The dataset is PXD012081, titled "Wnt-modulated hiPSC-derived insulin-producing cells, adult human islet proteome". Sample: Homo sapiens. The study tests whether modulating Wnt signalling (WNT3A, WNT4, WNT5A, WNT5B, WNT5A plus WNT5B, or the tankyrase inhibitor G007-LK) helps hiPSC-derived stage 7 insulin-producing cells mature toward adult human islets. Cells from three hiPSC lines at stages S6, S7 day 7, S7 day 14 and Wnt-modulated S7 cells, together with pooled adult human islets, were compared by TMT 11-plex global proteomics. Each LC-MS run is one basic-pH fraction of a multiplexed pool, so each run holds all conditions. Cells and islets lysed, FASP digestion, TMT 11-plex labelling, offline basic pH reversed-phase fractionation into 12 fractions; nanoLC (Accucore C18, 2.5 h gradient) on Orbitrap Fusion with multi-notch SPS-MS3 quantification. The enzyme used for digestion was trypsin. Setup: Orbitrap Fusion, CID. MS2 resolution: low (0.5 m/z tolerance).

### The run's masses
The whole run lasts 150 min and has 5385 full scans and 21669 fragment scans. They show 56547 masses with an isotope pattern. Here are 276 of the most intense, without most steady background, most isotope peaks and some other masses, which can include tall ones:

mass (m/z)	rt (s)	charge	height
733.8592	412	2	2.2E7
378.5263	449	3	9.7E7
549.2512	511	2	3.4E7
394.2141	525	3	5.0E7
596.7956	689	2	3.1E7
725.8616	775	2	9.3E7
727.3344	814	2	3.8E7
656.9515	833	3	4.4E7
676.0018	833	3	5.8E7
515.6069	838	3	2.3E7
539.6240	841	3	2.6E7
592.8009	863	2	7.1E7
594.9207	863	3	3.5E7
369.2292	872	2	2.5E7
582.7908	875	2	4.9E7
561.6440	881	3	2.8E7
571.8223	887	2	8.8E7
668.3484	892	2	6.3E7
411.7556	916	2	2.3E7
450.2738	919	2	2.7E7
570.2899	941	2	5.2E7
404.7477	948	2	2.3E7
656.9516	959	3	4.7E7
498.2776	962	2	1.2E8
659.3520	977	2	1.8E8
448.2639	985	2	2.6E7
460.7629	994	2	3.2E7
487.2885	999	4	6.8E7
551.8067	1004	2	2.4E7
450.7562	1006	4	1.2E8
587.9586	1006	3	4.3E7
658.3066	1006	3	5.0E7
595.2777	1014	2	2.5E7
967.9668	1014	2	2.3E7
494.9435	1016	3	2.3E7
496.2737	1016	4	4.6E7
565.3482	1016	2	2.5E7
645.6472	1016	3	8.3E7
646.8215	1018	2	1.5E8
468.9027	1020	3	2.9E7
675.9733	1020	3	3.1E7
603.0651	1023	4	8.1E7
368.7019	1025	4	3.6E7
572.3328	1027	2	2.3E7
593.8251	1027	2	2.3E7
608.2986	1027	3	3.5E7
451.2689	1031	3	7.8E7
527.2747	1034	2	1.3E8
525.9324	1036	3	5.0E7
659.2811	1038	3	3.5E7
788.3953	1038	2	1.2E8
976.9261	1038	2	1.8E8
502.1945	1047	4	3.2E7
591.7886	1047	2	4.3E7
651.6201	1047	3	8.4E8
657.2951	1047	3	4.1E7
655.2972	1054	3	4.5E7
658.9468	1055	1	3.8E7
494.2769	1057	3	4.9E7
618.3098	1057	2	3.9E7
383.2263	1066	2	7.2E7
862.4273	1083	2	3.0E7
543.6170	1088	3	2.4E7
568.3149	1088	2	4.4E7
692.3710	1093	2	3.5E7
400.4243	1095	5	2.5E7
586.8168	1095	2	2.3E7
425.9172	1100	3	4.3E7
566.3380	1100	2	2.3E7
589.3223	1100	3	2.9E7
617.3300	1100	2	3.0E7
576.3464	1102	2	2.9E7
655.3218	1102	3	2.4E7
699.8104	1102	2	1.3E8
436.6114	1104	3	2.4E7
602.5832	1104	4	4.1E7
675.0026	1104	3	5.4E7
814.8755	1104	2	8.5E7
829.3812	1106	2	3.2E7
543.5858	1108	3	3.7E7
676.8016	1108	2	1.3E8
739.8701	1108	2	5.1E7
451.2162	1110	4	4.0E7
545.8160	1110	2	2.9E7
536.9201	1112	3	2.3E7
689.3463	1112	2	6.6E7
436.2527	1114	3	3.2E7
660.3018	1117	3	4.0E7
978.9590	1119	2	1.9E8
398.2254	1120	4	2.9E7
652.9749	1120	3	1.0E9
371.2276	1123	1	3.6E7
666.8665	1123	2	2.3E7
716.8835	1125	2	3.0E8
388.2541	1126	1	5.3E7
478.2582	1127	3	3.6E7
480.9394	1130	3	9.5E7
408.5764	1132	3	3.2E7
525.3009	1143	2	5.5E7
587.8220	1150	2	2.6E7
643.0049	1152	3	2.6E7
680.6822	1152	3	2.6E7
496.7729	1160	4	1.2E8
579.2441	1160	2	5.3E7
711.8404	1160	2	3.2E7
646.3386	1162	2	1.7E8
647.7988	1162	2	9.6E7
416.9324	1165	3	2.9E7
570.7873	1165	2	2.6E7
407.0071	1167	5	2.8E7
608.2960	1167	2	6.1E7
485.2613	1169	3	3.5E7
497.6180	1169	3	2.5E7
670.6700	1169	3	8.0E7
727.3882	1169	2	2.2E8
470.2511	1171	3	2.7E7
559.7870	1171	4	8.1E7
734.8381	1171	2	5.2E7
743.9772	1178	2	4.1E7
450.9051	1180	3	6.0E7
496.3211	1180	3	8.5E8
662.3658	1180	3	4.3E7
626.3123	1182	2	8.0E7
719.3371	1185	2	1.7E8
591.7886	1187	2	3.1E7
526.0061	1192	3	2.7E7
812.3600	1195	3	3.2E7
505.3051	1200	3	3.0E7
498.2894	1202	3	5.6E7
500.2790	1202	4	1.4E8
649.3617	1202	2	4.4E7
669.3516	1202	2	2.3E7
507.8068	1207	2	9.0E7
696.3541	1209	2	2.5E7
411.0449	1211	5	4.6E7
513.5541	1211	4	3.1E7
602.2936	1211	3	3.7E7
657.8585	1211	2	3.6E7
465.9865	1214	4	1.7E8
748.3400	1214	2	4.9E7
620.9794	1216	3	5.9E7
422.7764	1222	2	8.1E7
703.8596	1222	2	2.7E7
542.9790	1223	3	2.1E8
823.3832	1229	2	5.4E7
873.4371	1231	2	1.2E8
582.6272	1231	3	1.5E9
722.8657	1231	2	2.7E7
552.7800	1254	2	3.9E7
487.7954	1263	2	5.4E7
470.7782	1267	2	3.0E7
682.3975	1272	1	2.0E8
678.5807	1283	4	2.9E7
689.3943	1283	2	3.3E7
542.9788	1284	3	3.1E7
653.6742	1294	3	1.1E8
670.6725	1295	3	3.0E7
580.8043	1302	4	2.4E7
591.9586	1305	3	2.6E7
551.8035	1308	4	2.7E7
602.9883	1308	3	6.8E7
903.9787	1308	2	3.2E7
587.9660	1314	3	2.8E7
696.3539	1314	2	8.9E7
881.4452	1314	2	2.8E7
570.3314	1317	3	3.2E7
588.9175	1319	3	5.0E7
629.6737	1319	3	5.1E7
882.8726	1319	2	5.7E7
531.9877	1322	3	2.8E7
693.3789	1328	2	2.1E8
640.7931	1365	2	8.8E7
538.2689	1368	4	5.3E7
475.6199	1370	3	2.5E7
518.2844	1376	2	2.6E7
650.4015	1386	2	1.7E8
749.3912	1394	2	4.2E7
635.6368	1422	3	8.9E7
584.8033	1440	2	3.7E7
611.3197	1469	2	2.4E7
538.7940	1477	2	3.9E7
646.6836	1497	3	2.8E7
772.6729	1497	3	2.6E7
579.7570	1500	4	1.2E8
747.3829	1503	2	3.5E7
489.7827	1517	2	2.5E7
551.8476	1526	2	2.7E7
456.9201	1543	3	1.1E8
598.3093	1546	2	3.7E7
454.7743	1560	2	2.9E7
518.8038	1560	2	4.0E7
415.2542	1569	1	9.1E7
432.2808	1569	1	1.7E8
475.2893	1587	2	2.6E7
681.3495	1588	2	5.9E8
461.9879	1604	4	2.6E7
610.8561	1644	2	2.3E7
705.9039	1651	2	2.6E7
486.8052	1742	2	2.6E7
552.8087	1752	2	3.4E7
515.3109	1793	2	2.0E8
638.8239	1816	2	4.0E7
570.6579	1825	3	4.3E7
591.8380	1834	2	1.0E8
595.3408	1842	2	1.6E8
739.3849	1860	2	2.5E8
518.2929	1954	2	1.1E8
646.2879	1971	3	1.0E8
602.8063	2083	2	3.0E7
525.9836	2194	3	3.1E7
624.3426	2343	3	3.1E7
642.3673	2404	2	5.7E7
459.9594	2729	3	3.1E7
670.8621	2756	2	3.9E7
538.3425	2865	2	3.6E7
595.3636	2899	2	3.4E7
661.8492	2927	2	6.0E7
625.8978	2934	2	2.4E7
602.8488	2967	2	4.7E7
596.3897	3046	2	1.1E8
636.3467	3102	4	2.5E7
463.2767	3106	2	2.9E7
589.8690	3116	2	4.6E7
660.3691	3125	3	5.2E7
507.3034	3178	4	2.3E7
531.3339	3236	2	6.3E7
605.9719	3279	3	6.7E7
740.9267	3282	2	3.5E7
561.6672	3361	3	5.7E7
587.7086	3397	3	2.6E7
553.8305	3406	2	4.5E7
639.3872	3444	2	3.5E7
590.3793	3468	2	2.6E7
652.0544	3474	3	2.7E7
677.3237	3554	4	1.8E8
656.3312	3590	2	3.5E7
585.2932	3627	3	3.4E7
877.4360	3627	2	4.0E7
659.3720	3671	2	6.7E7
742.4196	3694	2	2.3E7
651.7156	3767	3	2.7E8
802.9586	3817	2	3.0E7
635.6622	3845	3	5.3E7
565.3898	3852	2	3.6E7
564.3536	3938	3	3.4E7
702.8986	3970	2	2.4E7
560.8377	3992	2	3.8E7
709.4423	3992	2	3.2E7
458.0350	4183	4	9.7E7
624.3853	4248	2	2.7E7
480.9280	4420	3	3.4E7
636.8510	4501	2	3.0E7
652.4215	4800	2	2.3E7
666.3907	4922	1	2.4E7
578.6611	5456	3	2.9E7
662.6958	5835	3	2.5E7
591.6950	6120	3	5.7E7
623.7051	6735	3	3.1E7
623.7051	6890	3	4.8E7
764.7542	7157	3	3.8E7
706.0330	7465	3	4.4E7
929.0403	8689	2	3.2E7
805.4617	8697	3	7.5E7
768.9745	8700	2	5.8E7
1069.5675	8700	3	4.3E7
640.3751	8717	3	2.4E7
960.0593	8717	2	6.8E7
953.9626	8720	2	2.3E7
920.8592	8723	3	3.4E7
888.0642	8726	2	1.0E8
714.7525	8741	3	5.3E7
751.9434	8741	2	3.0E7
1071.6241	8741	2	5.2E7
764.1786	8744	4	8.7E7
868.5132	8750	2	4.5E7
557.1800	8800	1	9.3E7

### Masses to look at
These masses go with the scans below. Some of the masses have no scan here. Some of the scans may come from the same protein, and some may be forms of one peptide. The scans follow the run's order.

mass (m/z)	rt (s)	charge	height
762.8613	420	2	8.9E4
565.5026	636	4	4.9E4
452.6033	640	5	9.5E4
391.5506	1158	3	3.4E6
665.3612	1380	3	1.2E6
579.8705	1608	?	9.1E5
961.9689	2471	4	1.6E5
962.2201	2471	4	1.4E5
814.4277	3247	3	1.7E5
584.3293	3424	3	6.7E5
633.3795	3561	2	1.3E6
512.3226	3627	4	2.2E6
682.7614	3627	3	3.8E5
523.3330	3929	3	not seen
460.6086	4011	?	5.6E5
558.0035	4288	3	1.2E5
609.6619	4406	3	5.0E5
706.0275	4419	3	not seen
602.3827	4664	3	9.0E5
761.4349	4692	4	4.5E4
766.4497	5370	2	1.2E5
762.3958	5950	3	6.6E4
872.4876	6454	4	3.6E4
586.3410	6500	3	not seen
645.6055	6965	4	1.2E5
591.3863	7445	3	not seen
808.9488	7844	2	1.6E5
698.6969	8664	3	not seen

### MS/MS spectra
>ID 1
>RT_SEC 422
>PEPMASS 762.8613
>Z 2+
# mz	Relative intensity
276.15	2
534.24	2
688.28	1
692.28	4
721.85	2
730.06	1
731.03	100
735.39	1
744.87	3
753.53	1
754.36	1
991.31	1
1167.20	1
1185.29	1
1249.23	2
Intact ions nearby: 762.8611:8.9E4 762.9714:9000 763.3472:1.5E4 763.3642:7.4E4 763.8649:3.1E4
Peptide candidates:
- [TMT6plex]-QSM[Oxidation]AQAEEETR: fairly high
Protein: RNA polymerase II elongation factor ELL (ELL, P55199)
Fragment matches: 991.31 [b7]

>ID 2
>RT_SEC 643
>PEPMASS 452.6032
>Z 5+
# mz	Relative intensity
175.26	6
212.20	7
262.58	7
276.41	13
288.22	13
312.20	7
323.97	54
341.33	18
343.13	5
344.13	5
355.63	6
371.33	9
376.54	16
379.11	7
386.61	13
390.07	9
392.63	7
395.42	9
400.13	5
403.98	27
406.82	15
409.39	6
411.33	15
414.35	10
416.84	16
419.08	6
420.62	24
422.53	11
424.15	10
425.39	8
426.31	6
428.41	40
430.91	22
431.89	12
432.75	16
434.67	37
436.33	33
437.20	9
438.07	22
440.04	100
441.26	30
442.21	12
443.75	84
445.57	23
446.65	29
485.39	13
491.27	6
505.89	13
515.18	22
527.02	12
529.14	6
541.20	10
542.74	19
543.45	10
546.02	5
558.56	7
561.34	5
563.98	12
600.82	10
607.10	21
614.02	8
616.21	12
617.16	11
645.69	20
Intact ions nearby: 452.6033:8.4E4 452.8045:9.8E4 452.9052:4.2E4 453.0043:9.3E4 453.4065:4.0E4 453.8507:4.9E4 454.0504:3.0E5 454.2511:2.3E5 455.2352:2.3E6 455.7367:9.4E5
Peptide candidates:
- [TMT6plex]-GQHEMSEM[Oxidation]DGRWEEHR: fairly high
- [TMT6plex]-GQHEM[Oxidation]SEMDGRWEEHR: very low
Positional isomers that this scan does not fully resolve.
Protein: Desmoglein-2 (DSG2, Q14126)
Fragment matches (top candidate): 645.69 [b9^2]; 542.74 [y8^2]; 341.33 [b4^2]; 406.82 [b5^2]; 312.20 [y2]; 175.26 [y1]

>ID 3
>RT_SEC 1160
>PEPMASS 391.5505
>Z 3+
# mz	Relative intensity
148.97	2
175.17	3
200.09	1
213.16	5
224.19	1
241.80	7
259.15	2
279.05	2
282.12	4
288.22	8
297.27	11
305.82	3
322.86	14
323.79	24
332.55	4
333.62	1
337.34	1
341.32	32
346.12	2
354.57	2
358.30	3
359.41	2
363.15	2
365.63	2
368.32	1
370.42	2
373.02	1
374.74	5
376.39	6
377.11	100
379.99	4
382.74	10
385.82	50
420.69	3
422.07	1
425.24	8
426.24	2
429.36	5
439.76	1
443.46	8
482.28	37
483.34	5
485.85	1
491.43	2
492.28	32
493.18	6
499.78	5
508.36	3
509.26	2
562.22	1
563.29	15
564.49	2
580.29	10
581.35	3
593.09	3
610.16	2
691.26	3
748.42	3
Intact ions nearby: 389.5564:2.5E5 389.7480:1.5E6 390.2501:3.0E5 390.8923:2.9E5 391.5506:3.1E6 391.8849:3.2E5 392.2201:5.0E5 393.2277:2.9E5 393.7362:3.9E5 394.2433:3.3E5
Peptide candidates:
- [TMT6plex]-FDAQGHLR: high
Protein: Phosphoenolpyruvate carboxykinase, cytosolic [GTP] (PCK1, P35558)
Fragment matches: 377.11 [b1]; 385.82 [parent-H2O^3]; 482.28 [y4]; 341.32 [y6^2]; 492.28 [b2]; 563.29 [b3]; 297.27 [y5-NH3^2]; 288.22 [y2]; 443.46 [b6^2]; 425.24 [y3]; 241.80 [y4^2]; 493.18 [b2 13C]; 499.78 [b7^2]; 213.16 [y3^2]; 483.34 [y4 13C]; 374.74 [b5^2]; 175.17 [y1]; 691.26 [b4]; 305.82 [y5^2]; 748.42 [b5]; 426.24 [y3 13C]; 564.49 [b3 13C]

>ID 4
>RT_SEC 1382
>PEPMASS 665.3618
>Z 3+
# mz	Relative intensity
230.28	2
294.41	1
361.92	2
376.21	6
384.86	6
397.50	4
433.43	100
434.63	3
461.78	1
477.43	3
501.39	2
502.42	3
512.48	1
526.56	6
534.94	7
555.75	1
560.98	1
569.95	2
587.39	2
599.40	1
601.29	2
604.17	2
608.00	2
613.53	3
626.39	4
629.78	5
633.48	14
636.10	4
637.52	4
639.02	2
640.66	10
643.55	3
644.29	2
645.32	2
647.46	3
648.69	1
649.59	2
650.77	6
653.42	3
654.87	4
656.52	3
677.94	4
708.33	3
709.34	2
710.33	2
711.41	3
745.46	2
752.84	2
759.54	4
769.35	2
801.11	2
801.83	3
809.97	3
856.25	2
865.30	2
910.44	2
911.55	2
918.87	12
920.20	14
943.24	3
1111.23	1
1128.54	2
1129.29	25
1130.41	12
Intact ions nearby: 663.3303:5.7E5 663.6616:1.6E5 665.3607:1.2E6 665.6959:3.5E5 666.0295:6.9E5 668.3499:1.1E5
Peptide candidates:
- [TMT6plex]-K[TMT6plex]YN[Deamidated]GESSEYTK[TMT6plex]: high
Protein: Chromatin remodeling regulator CECR2 (CECR2, Q9BXF3)
Fragment matches: 433.43 [b3^2]; 1129.29 [y8]; 1130.41 [y8 13C]; 640.66 [y3]; 376.21 [y1]; 677.94 [b8^2]; 759.54 [b9^2]; 477.43 [y2]; 809.97 [b10^2]; 569.95 [b6^2]

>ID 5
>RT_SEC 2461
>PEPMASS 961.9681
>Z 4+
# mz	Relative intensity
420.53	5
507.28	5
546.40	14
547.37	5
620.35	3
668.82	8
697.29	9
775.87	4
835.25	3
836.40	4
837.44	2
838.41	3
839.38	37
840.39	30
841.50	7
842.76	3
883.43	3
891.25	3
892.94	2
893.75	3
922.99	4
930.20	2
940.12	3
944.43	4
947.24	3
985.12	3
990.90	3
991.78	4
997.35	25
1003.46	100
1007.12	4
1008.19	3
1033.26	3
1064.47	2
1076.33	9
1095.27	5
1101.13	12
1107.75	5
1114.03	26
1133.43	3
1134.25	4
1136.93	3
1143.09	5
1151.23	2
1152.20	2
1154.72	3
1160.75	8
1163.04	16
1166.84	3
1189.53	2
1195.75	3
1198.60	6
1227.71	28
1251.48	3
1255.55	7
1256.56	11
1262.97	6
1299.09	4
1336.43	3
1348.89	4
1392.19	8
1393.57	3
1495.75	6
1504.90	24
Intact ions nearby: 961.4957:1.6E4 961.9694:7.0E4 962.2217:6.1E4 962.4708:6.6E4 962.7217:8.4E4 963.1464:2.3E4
Peptide candidates:
- [TMT6plex]-TSQPPVPQGEAEEDSQGK[TMT6plex]EGPSGSGDSQLSASSR: high
Protein: General transcription factor 3C polypeptide 1 (GTF3C1, Q12789)
Fragment matches: 839.38 [b6]; 1163.04 [b18^2]; 546.40 [b3]; 697.29 [y15^2]; 1076.33 [y20^2]; 547.37 [b3 13C]; 507.28 [y5]; 620.35 [y6]; 940.12 [y17^2]; 1064.47 [b8]

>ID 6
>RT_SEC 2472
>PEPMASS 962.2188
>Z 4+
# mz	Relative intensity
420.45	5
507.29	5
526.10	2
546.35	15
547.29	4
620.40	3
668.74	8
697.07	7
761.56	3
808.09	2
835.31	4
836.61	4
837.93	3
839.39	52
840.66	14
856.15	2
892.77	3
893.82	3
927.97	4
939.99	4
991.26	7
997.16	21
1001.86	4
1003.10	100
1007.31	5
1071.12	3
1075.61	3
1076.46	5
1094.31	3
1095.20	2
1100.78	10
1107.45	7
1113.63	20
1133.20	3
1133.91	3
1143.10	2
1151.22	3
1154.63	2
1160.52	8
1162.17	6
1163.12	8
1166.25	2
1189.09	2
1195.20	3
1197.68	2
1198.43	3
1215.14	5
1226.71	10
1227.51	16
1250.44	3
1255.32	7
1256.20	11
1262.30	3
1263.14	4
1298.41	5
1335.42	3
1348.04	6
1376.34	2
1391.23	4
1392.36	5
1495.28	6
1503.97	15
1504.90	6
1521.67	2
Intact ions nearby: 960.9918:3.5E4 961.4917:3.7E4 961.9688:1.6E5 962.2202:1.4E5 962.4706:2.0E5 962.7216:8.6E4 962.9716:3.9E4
Peptide candidates:
- [TMT6plex]-TSQPPVPQGEAEEDSQGK[TMT6plex]EGPSGSGDSQLSASSR selected as M+1: medium
- [TMT6plex]-TSQPPVPQGEAEEDSQ[Deamidated]GK[TMT6plex]EGPSGSGDSQLSASSR: very low
A deamidated peptide is hard to tell from a heavier isotope of the unmodified one.
Protein: General transcription factor 3C polypeptide 1 (GTF3C1, Q12789)
Fragment matches (top candidate): 1003.10 [y28^3]; 839.39 [b6]; 997.16 [y28-NH3^3 or y28-H2O^3]; 1227.51 [b19^2]; 546.35 [b3]; 1503.97 [y28^2]; 1100.78 [y31^3]; 668.74 [y14^2]; 1007.31 [y10]; 507.29 [y5]; 939.99 [y17^2]; 547.29 [b3 13C]; 835.31 [y8]; 1391.23 [y26^2]; 1335.42 [y14]; 1094.31 [y11]; 1250.44 [b10]; 1521.67 [y16]; 1095.20 [y11 13C]

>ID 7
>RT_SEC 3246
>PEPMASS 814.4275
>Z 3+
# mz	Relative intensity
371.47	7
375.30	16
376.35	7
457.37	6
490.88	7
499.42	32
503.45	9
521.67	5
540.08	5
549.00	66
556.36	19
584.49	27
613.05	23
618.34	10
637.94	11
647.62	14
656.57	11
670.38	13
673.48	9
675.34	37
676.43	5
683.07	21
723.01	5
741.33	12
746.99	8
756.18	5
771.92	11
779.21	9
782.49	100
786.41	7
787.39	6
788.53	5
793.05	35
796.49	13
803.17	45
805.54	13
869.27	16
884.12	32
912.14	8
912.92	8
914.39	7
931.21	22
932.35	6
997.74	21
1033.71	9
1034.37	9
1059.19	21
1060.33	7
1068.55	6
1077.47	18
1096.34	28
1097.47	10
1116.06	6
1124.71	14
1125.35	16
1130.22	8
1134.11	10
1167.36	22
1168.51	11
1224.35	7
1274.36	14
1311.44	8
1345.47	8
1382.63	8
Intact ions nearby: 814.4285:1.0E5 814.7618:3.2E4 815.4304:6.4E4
Peptide candidates:
- [TMT6plex]-NLVNAQQVAGSAQQQGDQSIR: high
Protein: Terminal uridylyltransferase 4 (TUT4, Q5TAX3)
Fragment matches: 803.17 [y7]; 675.34 [y6]; 884.12 [b15^2]; 499.42 [b7^2]; 1096.34 [b8]; 613.05 [b10^2]; 1167.36 [b9]; 931.21 [y8]; 1059.19 [y9]; 1077.47 [b19^2]; 869.27 [b6]; 1274.36 [y12]; 670.38 [b4]; 741.33 [b5]; 1168.51 [b9 13C]; 656.57 [b11^2]; 637.94 [y12^2]; 1097.47 [b8 13C]; 618.34 [y5]; 1134.11 [b20^2]; 673.48 [y13^2]; 1034.37 [b18^2]; 1311.44 [b11]; 912.14 [b16^2]; 1382.63 [b12]; 1130.22 [y10]; 1345.47 [y13]; 1060.33 [y9 13C]; 1224.35 [b10]; 932.35 [y8 13C]; 676.43 [y6 13C]

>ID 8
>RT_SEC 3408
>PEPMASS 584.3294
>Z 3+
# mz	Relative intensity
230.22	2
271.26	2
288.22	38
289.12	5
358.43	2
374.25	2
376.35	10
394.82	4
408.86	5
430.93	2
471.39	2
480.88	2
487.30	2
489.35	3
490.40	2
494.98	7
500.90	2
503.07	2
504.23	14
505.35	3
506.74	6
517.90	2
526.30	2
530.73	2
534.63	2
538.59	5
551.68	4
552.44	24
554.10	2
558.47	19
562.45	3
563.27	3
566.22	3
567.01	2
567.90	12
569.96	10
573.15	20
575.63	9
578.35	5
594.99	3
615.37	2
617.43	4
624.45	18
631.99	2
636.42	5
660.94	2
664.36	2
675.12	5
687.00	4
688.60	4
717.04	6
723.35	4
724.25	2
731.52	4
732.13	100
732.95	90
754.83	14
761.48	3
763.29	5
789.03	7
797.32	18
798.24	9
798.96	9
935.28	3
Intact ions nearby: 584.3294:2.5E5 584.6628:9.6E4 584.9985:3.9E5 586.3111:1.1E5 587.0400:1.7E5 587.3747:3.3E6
Peptide candidates:
- [TMT6plex]-QEYLDQQLQK[TMT6plex]: fairly high
Protein: Kinesin-like protein KIF13B (KIF13B, Q9NQT8)
Fragment matches: 624.45 [b8^2]; 504.23 [y2]; 567.90 [b7^2]; 376.35 [y1]; 763.29 [b4]; 617.43 [y3]; 505.35 [y2 13C]

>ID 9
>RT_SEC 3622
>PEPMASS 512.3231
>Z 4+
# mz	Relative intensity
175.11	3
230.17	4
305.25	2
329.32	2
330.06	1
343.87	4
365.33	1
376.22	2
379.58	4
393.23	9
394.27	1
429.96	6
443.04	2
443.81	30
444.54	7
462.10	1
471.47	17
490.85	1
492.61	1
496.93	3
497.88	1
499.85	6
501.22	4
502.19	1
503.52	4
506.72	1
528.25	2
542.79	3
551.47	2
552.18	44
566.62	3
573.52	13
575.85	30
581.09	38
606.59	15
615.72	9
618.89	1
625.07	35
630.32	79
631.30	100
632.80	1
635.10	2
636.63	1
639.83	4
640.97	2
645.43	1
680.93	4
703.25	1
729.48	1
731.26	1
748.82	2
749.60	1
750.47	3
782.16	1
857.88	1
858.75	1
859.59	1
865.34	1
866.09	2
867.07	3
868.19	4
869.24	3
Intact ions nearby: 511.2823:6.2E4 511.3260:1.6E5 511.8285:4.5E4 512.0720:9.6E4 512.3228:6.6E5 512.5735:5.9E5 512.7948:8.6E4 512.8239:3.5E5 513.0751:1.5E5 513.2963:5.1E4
Peptide candidates:
- [TMT6plex]-VK[TMT6plex]AEPAK[TMT6plex]IEAFR: fairly high
Protein: Phosphoglycerate kinase 1 (PGK1, P00558)
Fragment matches: 552.18 [b9^3]; 581.09 [y8^2]; 625.07 [b11^3]; 443.81 [b4^2]; 575.85 [b10^3]; 471.47 [b7^3]; 573.52 [y11^3]; 393.23 [y3]; 343.87 [b2^2]; 680.93 [y10^2]; 175.11 [y1]; 496.93 [y6^2]; 394.27 [y3 13C]

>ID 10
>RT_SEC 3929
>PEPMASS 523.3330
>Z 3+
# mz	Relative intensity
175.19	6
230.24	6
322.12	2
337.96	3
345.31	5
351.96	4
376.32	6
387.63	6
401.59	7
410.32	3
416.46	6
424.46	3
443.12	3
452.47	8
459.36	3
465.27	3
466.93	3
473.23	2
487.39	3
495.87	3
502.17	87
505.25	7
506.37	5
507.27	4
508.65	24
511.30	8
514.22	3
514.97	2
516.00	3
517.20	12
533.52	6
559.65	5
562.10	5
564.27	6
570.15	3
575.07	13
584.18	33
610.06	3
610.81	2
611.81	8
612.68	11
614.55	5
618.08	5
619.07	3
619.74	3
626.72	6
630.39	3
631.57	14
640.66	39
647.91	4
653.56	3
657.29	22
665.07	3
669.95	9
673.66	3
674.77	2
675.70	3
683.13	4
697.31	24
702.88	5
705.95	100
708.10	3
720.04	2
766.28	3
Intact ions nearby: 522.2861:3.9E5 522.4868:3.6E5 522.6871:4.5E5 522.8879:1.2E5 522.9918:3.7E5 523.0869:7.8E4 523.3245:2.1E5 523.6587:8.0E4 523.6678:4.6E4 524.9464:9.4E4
Peptide candidates:
- [TMT6plex]-DK[TMT6plex]VTYTLLR selected as M+1: fairly high
Protein: Electrogenic sodium bicarbonate cotransporter 1 (SLC4A4, Q9Y6R1)
Fragment matches: 502.17 [y4]; 640.66 [b7^2]; 584.18 [b6^2]; 697.31 [b8^2]; 631.57 [b7-H2O^2]; 575.07 [b6-H2O^2]; 517.20 [parent-H2O^3]; 611.81 [y8^2]; 175.19 [y1]; 345.31 [b1]

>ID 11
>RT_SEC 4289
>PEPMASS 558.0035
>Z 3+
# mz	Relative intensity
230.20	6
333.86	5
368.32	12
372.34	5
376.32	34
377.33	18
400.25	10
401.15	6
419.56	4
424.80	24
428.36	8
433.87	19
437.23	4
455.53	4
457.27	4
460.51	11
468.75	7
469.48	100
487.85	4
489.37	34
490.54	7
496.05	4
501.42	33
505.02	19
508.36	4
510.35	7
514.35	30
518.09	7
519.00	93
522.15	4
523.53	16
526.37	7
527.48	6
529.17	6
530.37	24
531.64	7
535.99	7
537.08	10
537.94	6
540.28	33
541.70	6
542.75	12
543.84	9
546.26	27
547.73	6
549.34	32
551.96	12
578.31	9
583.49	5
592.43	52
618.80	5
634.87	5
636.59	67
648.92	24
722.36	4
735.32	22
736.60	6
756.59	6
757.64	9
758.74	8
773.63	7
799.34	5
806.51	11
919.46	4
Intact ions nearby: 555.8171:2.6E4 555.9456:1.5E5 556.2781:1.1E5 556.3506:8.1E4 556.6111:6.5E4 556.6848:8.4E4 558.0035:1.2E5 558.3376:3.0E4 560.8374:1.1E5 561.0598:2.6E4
Peptide candidates:
- [TMT6plex]-NANHSLAVFIK[TMT6plex]: high
Protein: Dedicator of cytokinesis protein 9 (DOCK9, Q9BZ29)
Fragment matches: 469.48 [b7^2]; 519.00 [b8^2]; 636.59 [y3]; 592.43 [b9^2]; 376.32 [y1]; 489.37 [y2]; 501.42 [a3]; 648.92 [b10^2]; 424.80 [b6-H2O^2]; 735.32 [b5-H2O or y4]; 433.87 [b6^2]; 551.96 [parent-H2O^3]; 368.32 [b5-H2O^2 or y4^2]; 806.51 [y5]; 460.51 [y6^2]; 490.54 [y2 13C]

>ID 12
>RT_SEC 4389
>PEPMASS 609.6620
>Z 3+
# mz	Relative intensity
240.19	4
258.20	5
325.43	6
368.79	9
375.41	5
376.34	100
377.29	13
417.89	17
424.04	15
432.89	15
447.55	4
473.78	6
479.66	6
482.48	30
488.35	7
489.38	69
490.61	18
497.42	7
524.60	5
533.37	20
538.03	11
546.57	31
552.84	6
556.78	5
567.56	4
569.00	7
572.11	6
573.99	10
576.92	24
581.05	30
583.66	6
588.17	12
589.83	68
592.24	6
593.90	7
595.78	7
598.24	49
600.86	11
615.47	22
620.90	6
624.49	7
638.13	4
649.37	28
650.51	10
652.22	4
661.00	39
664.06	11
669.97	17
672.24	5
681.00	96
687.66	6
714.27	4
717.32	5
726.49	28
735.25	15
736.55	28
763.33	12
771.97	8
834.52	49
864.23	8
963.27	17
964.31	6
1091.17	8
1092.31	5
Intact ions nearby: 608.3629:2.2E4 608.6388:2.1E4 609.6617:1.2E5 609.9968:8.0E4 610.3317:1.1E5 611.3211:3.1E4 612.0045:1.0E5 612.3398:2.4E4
Peptide candidates:
- [TMT6plex]-IDYNVEQSC[Carbamidomethyl]IK[TMT6plex]: high
Protein: Syntaxin-16 (STX16, O14662)
Fragment matches: 376.34 [y1]; 489.38 [y2]; 589.83 [b8^2]; 834.52 [b5]; 661.00 [b9-H2O^2]; 546.57 [b7^2]; 482.48 [b6^2]; 581.05 [b8-H2O^2]; 649.37 [y3]; 736.55 [y4]; 726.49 [b10^2]; 417.89 [b5^2]; 669.97 [b9^2]; 432.89 [y5^2]; 735.25 [b4]; 377.29 [y1 13C]; 650.51 [y3 13C]; 497.42 [y6^2]; 325.43 [y3^2]

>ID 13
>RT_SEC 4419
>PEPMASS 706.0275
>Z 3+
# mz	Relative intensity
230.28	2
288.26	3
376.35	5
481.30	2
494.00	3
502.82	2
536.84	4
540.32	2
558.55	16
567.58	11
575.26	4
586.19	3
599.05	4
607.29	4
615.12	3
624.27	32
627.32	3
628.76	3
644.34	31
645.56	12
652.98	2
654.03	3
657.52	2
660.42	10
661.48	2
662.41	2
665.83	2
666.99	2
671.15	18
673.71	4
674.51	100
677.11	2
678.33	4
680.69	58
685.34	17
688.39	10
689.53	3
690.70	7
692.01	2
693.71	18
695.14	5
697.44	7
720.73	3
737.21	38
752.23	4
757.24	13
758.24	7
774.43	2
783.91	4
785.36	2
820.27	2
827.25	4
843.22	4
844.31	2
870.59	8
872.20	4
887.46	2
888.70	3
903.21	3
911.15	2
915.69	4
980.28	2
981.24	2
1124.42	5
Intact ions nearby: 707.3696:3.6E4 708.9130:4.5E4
Peptide candidates:
- [TMT6plex]-GGGSSQAETELLIPDEAGR: fairly high
Protein: Ubiquitin carboxyl-terminal hydrolase 20 (USP20, Q9Y2K6)
Fragment matches: 680.69 [b12^2]; 737.21 [b13^2]; 624.27 [b11^2]; 644.34 [y6]; 685.34 [b6-H2O]; 558.55 [b10-H2O^2]; 757.24 [y7]; 567.58 [b10^2]; 870.59 [y8]; 758.24 [y7 13C]; 607.29 [y11^2]; 915.69 [y18^2]; 575.26 [b5]; 627.32 [y6-NH3]; 774.43 [b7]; 502.82 [b9^2]

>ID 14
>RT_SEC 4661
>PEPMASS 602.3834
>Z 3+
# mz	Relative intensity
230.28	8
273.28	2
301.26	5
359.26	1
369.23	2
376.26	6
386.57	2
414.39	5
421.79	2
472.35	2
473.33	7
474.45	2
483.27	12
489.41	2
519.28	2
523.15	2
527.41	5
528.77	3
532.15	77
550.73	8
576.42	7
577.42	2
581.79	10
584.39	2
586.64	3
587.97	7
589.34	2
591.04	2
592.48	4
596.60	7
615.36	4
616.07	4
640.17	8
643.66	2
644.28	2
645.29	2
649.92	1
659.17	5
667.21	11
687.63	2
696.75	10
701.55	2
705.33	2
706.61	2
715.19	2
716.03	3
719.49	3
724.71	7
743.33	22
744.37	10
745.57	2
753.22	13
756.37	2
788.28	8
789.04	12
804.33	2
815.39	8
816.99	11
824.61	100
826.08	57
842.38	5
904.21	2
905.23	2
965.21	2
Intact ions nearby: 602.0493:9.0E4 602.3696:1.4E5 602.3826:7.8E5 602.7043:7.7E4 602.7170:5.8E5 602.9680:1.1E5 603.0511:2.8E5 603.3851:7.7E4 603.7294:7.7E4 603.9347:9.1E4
Peptide candidates:
- [TMT6plex]-ALLTDK[TMT6plex]ESLK[TMT6plex]: high
Protein: Nesprin-2 (SYNE2, Q8WXH0)
Fragment matches: 532.15 [y5^2]; 743.33 [b5]; 753.22 [y9^2]; 744.37 [b5 13C]; 696.75 [y8^2]; 640.17 [y7^2]; 576.42 [y3]; 376.26 [y1]; 301.26 [b1]; 527.41 [b3]; 414.39 [b2]; 659.17 [b8^2]; 615.36 [b7^2]; 705.33 [y4]; 489.41 [y2]; 577.42 [y3 13C]

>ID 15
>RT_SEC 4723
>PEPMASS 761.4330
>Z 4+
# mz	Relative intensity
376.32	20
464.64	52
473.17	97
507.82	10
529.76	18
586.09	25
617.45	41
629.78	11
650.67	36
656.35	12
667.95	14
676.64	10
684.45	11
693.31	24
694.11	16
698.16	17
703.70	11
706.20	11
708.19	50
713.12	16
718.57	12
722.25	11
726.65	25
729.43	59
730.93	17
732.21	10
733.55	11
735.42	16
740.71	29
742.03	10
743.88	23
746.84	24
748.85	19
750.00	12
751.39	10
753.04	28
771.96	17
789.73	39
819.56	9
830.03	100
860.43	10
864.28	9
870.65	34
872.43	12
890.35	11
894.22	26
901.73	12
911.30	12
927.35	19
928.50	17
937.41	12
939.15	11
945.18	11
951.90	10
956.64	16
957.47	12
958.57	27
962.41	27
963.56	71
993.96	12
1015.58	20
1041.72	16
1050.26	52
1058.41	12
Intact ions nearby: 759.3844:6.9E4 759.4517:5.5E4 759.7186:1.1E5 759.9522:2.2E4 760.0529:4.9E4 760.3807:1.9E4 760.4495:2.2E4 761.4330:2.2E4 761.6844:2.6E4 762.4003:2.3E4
Peptide candidates:
- [TMT6plex]-LK[TMT6plex]EDILENEDEQNSPPK[TMT6plex]K[TMT6plex]: high
Protein: Sister chromatid cohesion protein PDS5 homolog B (PDS5B, Q9NTI5)
Fragment matches: 473.17 [b4^2]; 1050.26 [y14^2]; 464.64 [y4^2]; 650.67 [b7^2]; 894.22 [b11^2]; 586.09 [b6^2]; 376.32 [y1]; 771.96 [b9^2]; 872.43 [y11^2]; 733.55 [y2]

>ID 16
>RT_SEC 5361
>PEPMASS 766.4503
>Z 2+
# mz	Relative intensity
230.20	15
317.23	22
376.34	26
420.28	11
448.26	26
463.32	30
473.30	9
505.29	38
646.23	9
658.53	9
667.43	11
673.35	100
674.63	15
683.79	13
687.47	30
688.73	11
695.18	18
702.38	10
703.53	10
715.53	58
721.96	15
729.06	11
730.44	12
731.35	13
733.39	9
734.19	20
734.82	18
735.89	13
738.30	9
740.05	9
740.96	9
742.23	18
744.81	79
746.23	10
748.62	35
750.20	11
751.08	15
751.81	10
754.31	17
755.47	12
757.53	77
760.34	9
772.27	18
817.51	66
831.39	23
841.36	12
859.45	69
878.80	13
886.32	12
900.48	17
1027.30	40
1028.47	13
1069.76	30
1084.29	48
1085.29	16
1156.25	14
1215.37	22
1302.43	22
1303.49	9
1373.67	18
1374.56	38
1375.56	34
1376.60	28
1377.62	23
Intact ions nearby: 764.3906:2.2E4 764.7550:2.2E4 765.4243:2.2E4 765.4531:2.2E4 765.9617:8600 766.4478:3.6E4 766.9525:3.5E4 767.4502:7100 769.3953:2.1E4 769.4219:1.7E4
Peptide candidates:
- [TMT6plex]-SMGPLGSPLSK[TMT6plex]: high
Protein: Phosphoenolpyruvate carboxykinase, cytosolic [GTP] (PCK1, P35558)
Fragment matches: 673.35 [y4]; 757.53 [parent-H2O^2]; 859.45 [b7]; 817.51 [y6]; 715.53 [b5]; 505.29 [b3]; 1069.76 [b9]; 463.32 [y2]; 448.26 [b2]; 376.34 [y1]; 317.23 [b1]; 772.27 [b6]; 754.31 [b6-H2O]; 841.36 [b7-H2O]; 420.28 [a2]; 760.34 [y5]

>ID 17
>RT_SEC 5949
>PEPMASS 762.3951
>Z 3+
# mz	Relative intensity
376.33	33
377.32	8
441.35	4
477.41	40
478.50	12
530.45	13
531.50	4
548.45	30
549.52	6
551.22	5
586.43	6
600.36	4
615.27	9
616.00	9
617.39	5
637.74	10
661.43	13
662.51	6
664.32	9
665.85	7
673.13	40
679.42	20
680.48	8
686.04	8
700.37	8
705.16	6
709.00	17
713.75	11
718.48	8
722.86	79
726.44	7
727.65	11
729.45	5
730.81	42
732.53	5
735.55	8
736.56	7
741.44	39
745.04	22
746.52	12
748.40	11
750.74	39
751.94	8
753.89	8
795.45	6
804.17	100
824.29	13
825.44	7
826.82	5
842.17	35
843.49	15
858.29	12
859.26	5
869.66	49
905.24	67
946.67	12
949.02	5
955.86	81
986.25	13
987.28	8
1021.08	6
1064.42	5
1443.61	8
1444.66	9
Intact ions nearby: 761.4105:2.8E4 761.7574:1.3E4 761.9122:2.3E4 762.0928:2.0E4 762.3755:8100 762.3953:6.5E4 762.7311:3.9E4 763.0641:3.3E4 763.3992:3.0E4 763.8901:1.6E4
Peptide candidates:
- [TMT6plex]-C[Carbamidomethyl]GGLQLQNEDVYMATK[TMT6plex]: high
Protein: Mitochondrial 10-formyltetrahydrofolate dehydrogenase (ALDH1L2, Q3SY69)
Fragment matches: 804.17 [b12^2]; 955.86 [b15^2]; 905.24 [b14^2]; 869.66 [b13^2]; 477.41 [y2]; 673.13 [b10^2]; 842.17 [y5]; 376.33 [y1]; 548.45 [y3]; 679.42 [y4]; 661.43 [y4-H2O]; 824.29 [y5-H2O]; 986.25 [b7]; 946.67 [b15-H2O^2]; 858.29 [b6]; 478.50 [y2 13C]; 615.27 [b9^2]; 680.48 [y4 13C]; 377.32 [y1 13C]; 987.28 [b7 13C]; 1443.61 [b11]; 549.52 [y3 13C]; 662.51 [y4-H2O 13C]; 859.26 [b6 13C]; 617.39 [b4]

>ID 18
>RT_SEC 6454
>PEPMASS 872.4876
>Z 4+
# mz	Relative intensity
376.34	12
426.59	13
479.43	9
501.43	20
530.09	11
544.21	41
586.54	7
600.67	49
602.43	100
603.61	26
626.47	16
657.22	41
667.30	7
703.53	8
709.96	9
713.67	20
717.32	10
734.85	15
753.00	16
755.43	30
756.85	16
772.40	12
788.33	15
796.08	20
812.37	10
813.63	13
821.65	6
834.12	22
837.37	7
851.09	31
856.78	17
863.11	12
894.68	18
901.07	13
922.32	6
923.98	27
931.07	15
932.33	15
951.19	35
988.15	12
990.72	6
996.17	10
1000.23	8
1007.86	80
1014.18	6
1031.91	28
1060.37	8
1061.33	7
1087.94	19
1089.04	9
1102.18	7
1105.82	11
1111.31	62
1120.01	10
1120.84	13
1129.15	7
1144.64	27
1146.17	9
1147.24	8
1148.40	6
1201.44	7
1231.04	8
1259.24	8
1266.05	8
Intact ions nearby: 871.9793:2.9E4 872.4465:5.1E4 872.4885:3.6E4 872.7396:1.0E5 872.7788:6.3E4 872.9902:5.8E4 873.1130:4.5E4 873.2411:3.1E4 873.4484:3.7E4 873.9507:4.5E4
Peptide candidates:
- [TMT6plex]-K[TMT6plex]LQEEILLSEK[TMT6plex]QEENSLASEPQTR: high
Protein: Chromatin remodeling regulator CECR2 (CECR2, Q9BXF3)
Fragment matches: 600.67 [b6^2]; 544.21 [b5^2]; 657.22 [b7^2]; 1031.91 [y16^2]; 1144.64 [y18^2]; 834.12 [b15^3]; 796.08 [b14^3]; 713.67 [b8^2]; 501.43 [y4]; 1087.94 [y17^2]; 753.00 [b13^3]; 788.33 [y7]; 988.15 [y15^2]; 863.11 [b16^3]; 717.32 [y6]; 709.96 [b12^3]; 479.43 [b4^2]; 1266.05 [y20^2]; 1000.23 [b11^2]; 1201.44 [y19^2]; 1129.15 [b13^2]; 821.65 [b10^2]

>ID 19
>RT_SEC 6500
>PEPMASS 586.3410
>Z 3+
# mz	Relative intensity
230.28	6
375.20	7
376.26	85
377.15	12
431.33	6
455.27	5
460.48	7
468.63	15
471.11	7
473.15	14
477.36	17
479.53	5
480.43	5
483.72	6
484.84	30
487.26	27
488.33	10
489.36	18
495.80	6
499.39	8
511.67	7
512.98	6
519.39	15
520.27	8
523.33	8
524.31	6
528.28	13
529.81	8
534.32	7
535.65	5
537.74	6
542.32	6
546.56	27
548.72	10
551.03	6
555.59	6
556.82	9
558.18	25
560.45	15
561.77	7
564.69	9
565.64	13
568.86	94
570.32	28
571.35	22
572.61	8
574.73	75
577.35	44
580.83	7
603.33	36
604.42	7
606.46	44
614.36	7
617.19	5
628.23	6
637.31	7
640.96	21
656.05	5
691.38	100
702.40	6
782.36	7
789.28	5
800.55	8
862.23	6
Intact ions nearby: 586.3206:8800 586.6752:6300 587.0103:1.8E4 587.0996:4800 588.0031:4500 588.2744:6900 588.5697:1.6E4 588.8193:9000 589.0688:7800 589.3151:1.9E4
Peptide candidates:
- [TMT6plex]-NINPNWSVNIK[TMT6plex]: fairly high
Protein: Serine/threonine-protein kinase DCLK2 (DCLK2, Q8N568)
Fragment matches: 691.38 [b10^2]; 568.86 [b8-H2O^2]; 376.26 [y1]; 603.33 [y3]; 484.84 [b6^2]; 489.36 [y2]; 519.39 [b7-H2O^2]; 528.28 [b7^2]; 377.15 [y1 13C]; 604.42 [y3 13C]; 782.36 [b5]; 702.40 [y4]

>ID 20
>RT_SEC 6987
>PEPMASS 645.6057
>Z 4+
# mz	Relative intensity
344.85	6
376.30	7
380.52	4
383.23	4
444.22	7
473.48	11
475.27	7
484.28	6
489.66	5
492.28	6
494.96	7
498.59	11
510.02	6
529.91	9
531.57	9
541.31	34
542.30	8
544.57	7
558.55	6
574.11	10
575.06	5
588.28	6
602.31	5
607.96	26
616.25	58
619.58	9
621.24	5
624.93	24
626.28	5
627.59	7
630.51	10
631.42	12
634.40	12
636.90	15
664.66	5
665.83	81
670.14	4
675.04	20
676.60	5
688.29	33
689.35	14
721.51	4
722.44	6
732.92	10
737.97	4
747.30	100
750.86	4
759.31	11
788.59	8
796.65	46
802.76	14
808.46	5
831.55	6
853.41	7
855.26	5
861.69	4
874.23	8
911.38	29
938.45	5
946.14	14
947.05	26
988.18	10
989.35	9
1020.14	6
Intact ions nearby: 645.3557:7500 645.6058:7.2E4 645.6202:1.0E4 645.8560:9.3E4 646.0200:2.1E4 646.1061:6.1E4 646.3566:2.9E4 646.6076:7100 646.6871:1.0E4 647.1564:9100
Peptide candidates:
- [TMT6plex]-ASLSK[TMT6plex]LGDVYVNDAFGTAHR: high
Protein: Phosphoglycerate kinase 1 (PGK1, P00558) (or a close relative)
Fragment matches: 747.30 [b10^2]; 665.83 [b9^2]; 616.25 [b8^2]; 796.65 [b11^2]; 541.31 [y5]; 688.29 [y6]; 911.38 [b13^2]; 689.35 [y6 13C]; 802.76 [b19^3]; 473.48 [b5^2]; 759.31 [y7]; 732.92 [y13^2]; 529.91 [b6^2]; 542.30 [y5 13C]; 874.23 [y8]; 853.41 [b12^2]; 484.28 [y4]; 1020.14 [b15^2]; 588.28 [b4]; 383.23 [y3]

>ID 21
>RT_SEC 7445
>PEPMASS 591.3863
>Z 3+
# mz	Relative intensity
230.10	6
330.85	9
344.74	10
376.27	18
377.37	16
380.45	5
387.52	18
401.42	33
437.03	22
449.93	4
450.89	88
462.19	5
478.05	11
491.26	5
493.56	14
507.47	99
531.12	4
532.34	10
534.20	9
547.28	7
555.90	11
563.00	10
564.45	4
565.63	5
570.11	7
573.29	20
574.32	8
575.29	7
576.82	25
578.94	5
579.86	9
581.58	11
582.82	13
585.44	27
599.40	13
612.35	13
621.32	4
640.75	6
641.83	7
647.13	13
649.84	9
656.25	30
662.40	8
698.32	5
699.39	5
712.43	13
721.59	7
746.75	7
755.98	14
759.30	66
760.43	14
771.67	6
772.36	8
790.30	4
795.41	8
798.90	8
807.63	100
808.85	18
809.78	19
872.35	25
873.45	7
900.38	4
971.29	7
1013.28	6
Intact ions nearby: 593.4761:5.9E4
Peptide candidates:
- [TMT6plex]-TK[TMT6plex]LVLPSLISSR: high
Protein: Methanethiol oxidase (SELENBP1, Q13228)
Fragment matches: 507.47 [b5^2]; 450.89 [b4^2]; 759.30 [y7]; 401.42 [b3^2]; 656.25 [b8^2]; 585.44 [parent-H2O^3]; 872.35 [y8]; 437.03 [y8^2]; 760.43 [y7 13C]; 755.98 [b10^2]; 712.43 [b9^2 or y11-H2O^2]; 647.13 [b8-H2O^2]; 599.40 [b7^2]; 555.90 [b6^2]; 344.74 [b2^2]; 662.40 [y6]; 873.45 [y8 13C]; 721.59 [y11^2]; 380.45 [y7^2]; 462.19 [y4]

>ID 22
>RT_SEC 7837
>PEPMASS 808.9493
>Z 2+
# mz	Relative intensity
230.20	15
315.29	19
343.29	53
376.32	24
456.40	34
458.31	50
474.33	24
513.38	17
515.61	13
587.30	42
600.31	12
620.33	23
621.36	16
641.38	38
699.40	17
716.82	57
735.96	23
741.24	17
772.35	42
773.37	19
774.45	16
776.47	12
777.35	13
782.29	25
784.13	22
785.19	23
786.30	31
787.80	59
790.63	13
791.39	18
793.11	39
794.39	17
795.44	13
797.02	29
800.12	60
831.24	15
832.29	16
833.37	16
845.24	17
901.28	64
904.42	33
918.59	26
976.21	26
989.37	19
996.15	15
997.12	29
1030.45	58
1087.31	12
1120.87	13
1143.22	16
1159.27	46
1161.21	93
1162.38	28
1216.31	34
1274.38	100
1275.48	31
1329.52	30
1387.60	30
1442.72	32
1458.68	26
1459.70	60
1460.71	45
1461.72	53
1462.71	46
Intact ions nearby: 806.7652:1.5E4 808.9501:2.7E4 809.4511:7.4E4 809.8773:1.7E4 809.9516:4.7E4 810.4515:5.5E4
Peptide candidates:
- [TMT6plex]-LLGQMEEEGILR: high
Protein: Phosphoenolpyruvate carboxykinase, cytosolic [GTP] (PCK1, P35558)
Fragment matches: 1274.38 [y11]; 1161.21 [y10]; 901.28 [b6]; 800.12 [parent-H2O^2]; 1030.45 [b7]; 343.29 [b1]; 458.31 [y4]; 1159.27 [b8]; 772.35 [b5]; 587.30 [y5]; 641.38 [b4]; 1216.31 [b9]; 456.40 [b2]; 1442.72 [b11]; 1275.48 [y11 13C]; 1329.52 [b10]; 1162.38 [y10 13C]; 976.21 [y8]; 315.29 [a1]; 773.37 [b5 13C]; 513.38 [b3]; 845.24 [y7]

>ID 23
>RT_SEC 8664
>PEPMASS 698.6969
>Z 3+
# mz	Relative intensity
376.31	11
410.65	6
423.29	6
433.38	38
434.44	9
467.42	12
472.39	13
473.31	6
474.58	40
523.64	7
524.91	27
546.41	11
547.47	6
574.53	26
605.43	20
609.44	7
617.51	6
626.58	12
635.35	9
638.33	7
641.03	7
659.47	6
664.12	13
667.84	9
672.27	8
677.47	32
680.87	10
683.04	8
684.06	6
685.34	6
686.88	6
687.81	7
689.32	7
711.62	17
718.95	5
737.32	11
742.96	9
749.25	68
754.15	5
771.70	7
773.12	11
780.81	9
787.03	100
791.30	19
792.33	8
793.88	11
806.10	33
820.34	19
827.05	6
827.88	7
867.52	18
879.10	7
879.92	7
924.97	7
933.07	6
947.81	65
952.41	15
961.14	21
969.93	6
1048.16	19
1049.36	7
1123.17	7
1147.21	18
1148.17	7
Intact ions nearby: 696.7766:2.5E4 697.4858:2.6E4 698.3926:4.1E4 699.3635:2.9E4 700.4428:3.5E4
Peptide candidates:
- [TMT6plex]-M[Oxidation]ENAELDVPIQSVFTR: fairly high
Protein: Thrombospondin-1 (THBS1, P07996)
Fragment matches: 787.03 [b12^2]; 474.58 [y8^2]; 574.53 [b8^2]; 820.34 [b5]; 737.32 [y6]; 523.64 [y9^2]; 609.44 [y5]; 423.29 [y3]

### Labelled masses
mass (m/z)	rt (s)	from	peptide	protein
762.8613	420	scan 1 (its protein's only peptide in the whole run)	[TMT6plex]-QSM[Oxidation]AQAEEETR	ELL (rests on one peptide)
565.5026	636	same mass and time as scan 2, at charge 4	[TMT6plex]-GQHEMSEM[Oxidation]DGRWEEHR (site uncertain)	DSG2
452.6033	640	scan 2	[TMT6plex]-GQHEMSEM[Oxidation]DGRWEEHR (site uncertain)	DSG2
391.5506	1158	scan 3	[TMT6plex]-FDAQGHLR	PCK1
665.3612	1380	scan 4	[TMT6plex]-K[TMT6plex]YN[Deamidated]GESSEYTK[TMT6plex]	CECR2
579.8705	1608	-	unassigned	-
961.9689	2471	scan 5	[TMT6plex]-TSQPPVPQGEAEEDSQGK[TMT6plex]EGPSGSGDSQLSASSR	GTF3C1
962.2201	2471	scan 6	[TMT6plex]-TSQPPVPQGEAEEDSQGK[TMT6plex]EGPSGSGDSQLSASSR selected as M+1 (uncertain)	GTF3C1
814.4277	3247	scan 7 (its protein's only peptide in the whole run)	[TMT6plex]-NLVNAQQVAGSAQQQGDQSIR	TUT4 (rests on one peptide)
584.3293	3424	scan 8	[TMT6plex]-QEYLDQQLQK[TMT6plex]	KIF13B
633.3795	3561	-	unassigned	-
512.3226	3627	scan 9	[TMT6plex]-VK[TMT6plex]AEPAK[TMT6plex]IEAFR	PGK1
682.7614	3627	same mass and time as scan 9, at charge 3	[TMT6plex]-VK[TMT6plex]AEPAK[TMT6plex]IEAFR	PGK1
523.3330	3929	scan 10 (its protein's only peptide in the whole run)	[TMT6plex]-DK[TMT6plex]VTYTLLR selected as M+1	SLC4A4 (rests on one peptide)
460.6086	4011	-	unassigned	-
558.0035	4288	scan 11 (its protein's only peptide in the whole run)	[TMT6plex]-NANHSLAVFIK[TMT6plex]	DOCK9 (rests on one peptide)
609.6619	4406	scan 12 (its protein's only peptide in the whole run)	[TMT6plex]-IDYNVEQSC[Carbamidomethyl]IK[TMT6plex]	STX16 (rests on one peptide)
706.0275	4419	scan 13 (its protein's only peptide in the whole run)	[TMT6plex]-GGGSSQAETELLIPDEAGR	USP20 (rests on one peptide)
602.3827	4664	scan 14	[TMT6plex]-ALLTDK[TMT6plex]ESLK[TMT6plex]	SYNE2
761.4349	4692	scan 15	[TMT6plex]-LK[TMT6plex]EDILENEDEQNSPPK[TMT6plex]K[TMT6plex]	PDS5B
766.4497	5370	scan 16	[TMT6plex]-SMGPLGSPLSK[TMT6plex]	PCK1
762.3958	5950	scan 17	[TMT6plex]-C[Carbamidomethyl]GGLQLQNEDVYMATK[TMT6plex]	ALDH1L2
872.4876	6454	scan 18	[TMT6plex]-K[TMT6plex]LQEEILLSEK[TMT6plex]QEENSLASEPQTR	CECR2
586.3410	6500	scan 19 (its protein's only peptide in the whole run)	[TMT6plex]-NINPNWSVNIK[TMT6plex]	DCLK2 (rests on one peptide)
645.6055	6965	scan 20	[TMT6plex]-ASLSK[TMT6plex]LGDVYVNDAFGTAHR	PGK1 (or a close relative)
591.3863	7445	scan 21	[TMT6plex]-TK[TMT6plex]LVLPSLISSR	SELENBP1
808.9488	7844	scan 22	[TMT6plex]-LLGQMEEEGILR	PCK1
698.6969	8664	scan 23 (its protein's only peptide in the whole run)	[TMT6plex]-M[Oxidation]ENAELDVPIQSVFTR	THBS1 (rests on one peptide)

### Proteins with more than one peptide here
- Scans 3, 16 and 22: 3 peptides of Phosphoenolpyruvate carboxykinase, cytosolic [GTP] (PCK1, P35558). These scans cover residues 56-67, 145-155 and 317-324 of its 622 residues.
- Scans 4 and 18: 2 peptides of Chromatin remodeling regulator CECR2 (CECR2, Q9BXF3). These scans cover residues 209-232 and 512-522 of its 1484 residues.
- Scans 9 and 20: 2 peptides of Phosphoglycerate kinase 1 (PGK1, P00558). These scans cover residues 140-171 of its 417 residues. 1 of the peptides could also come from a close relative.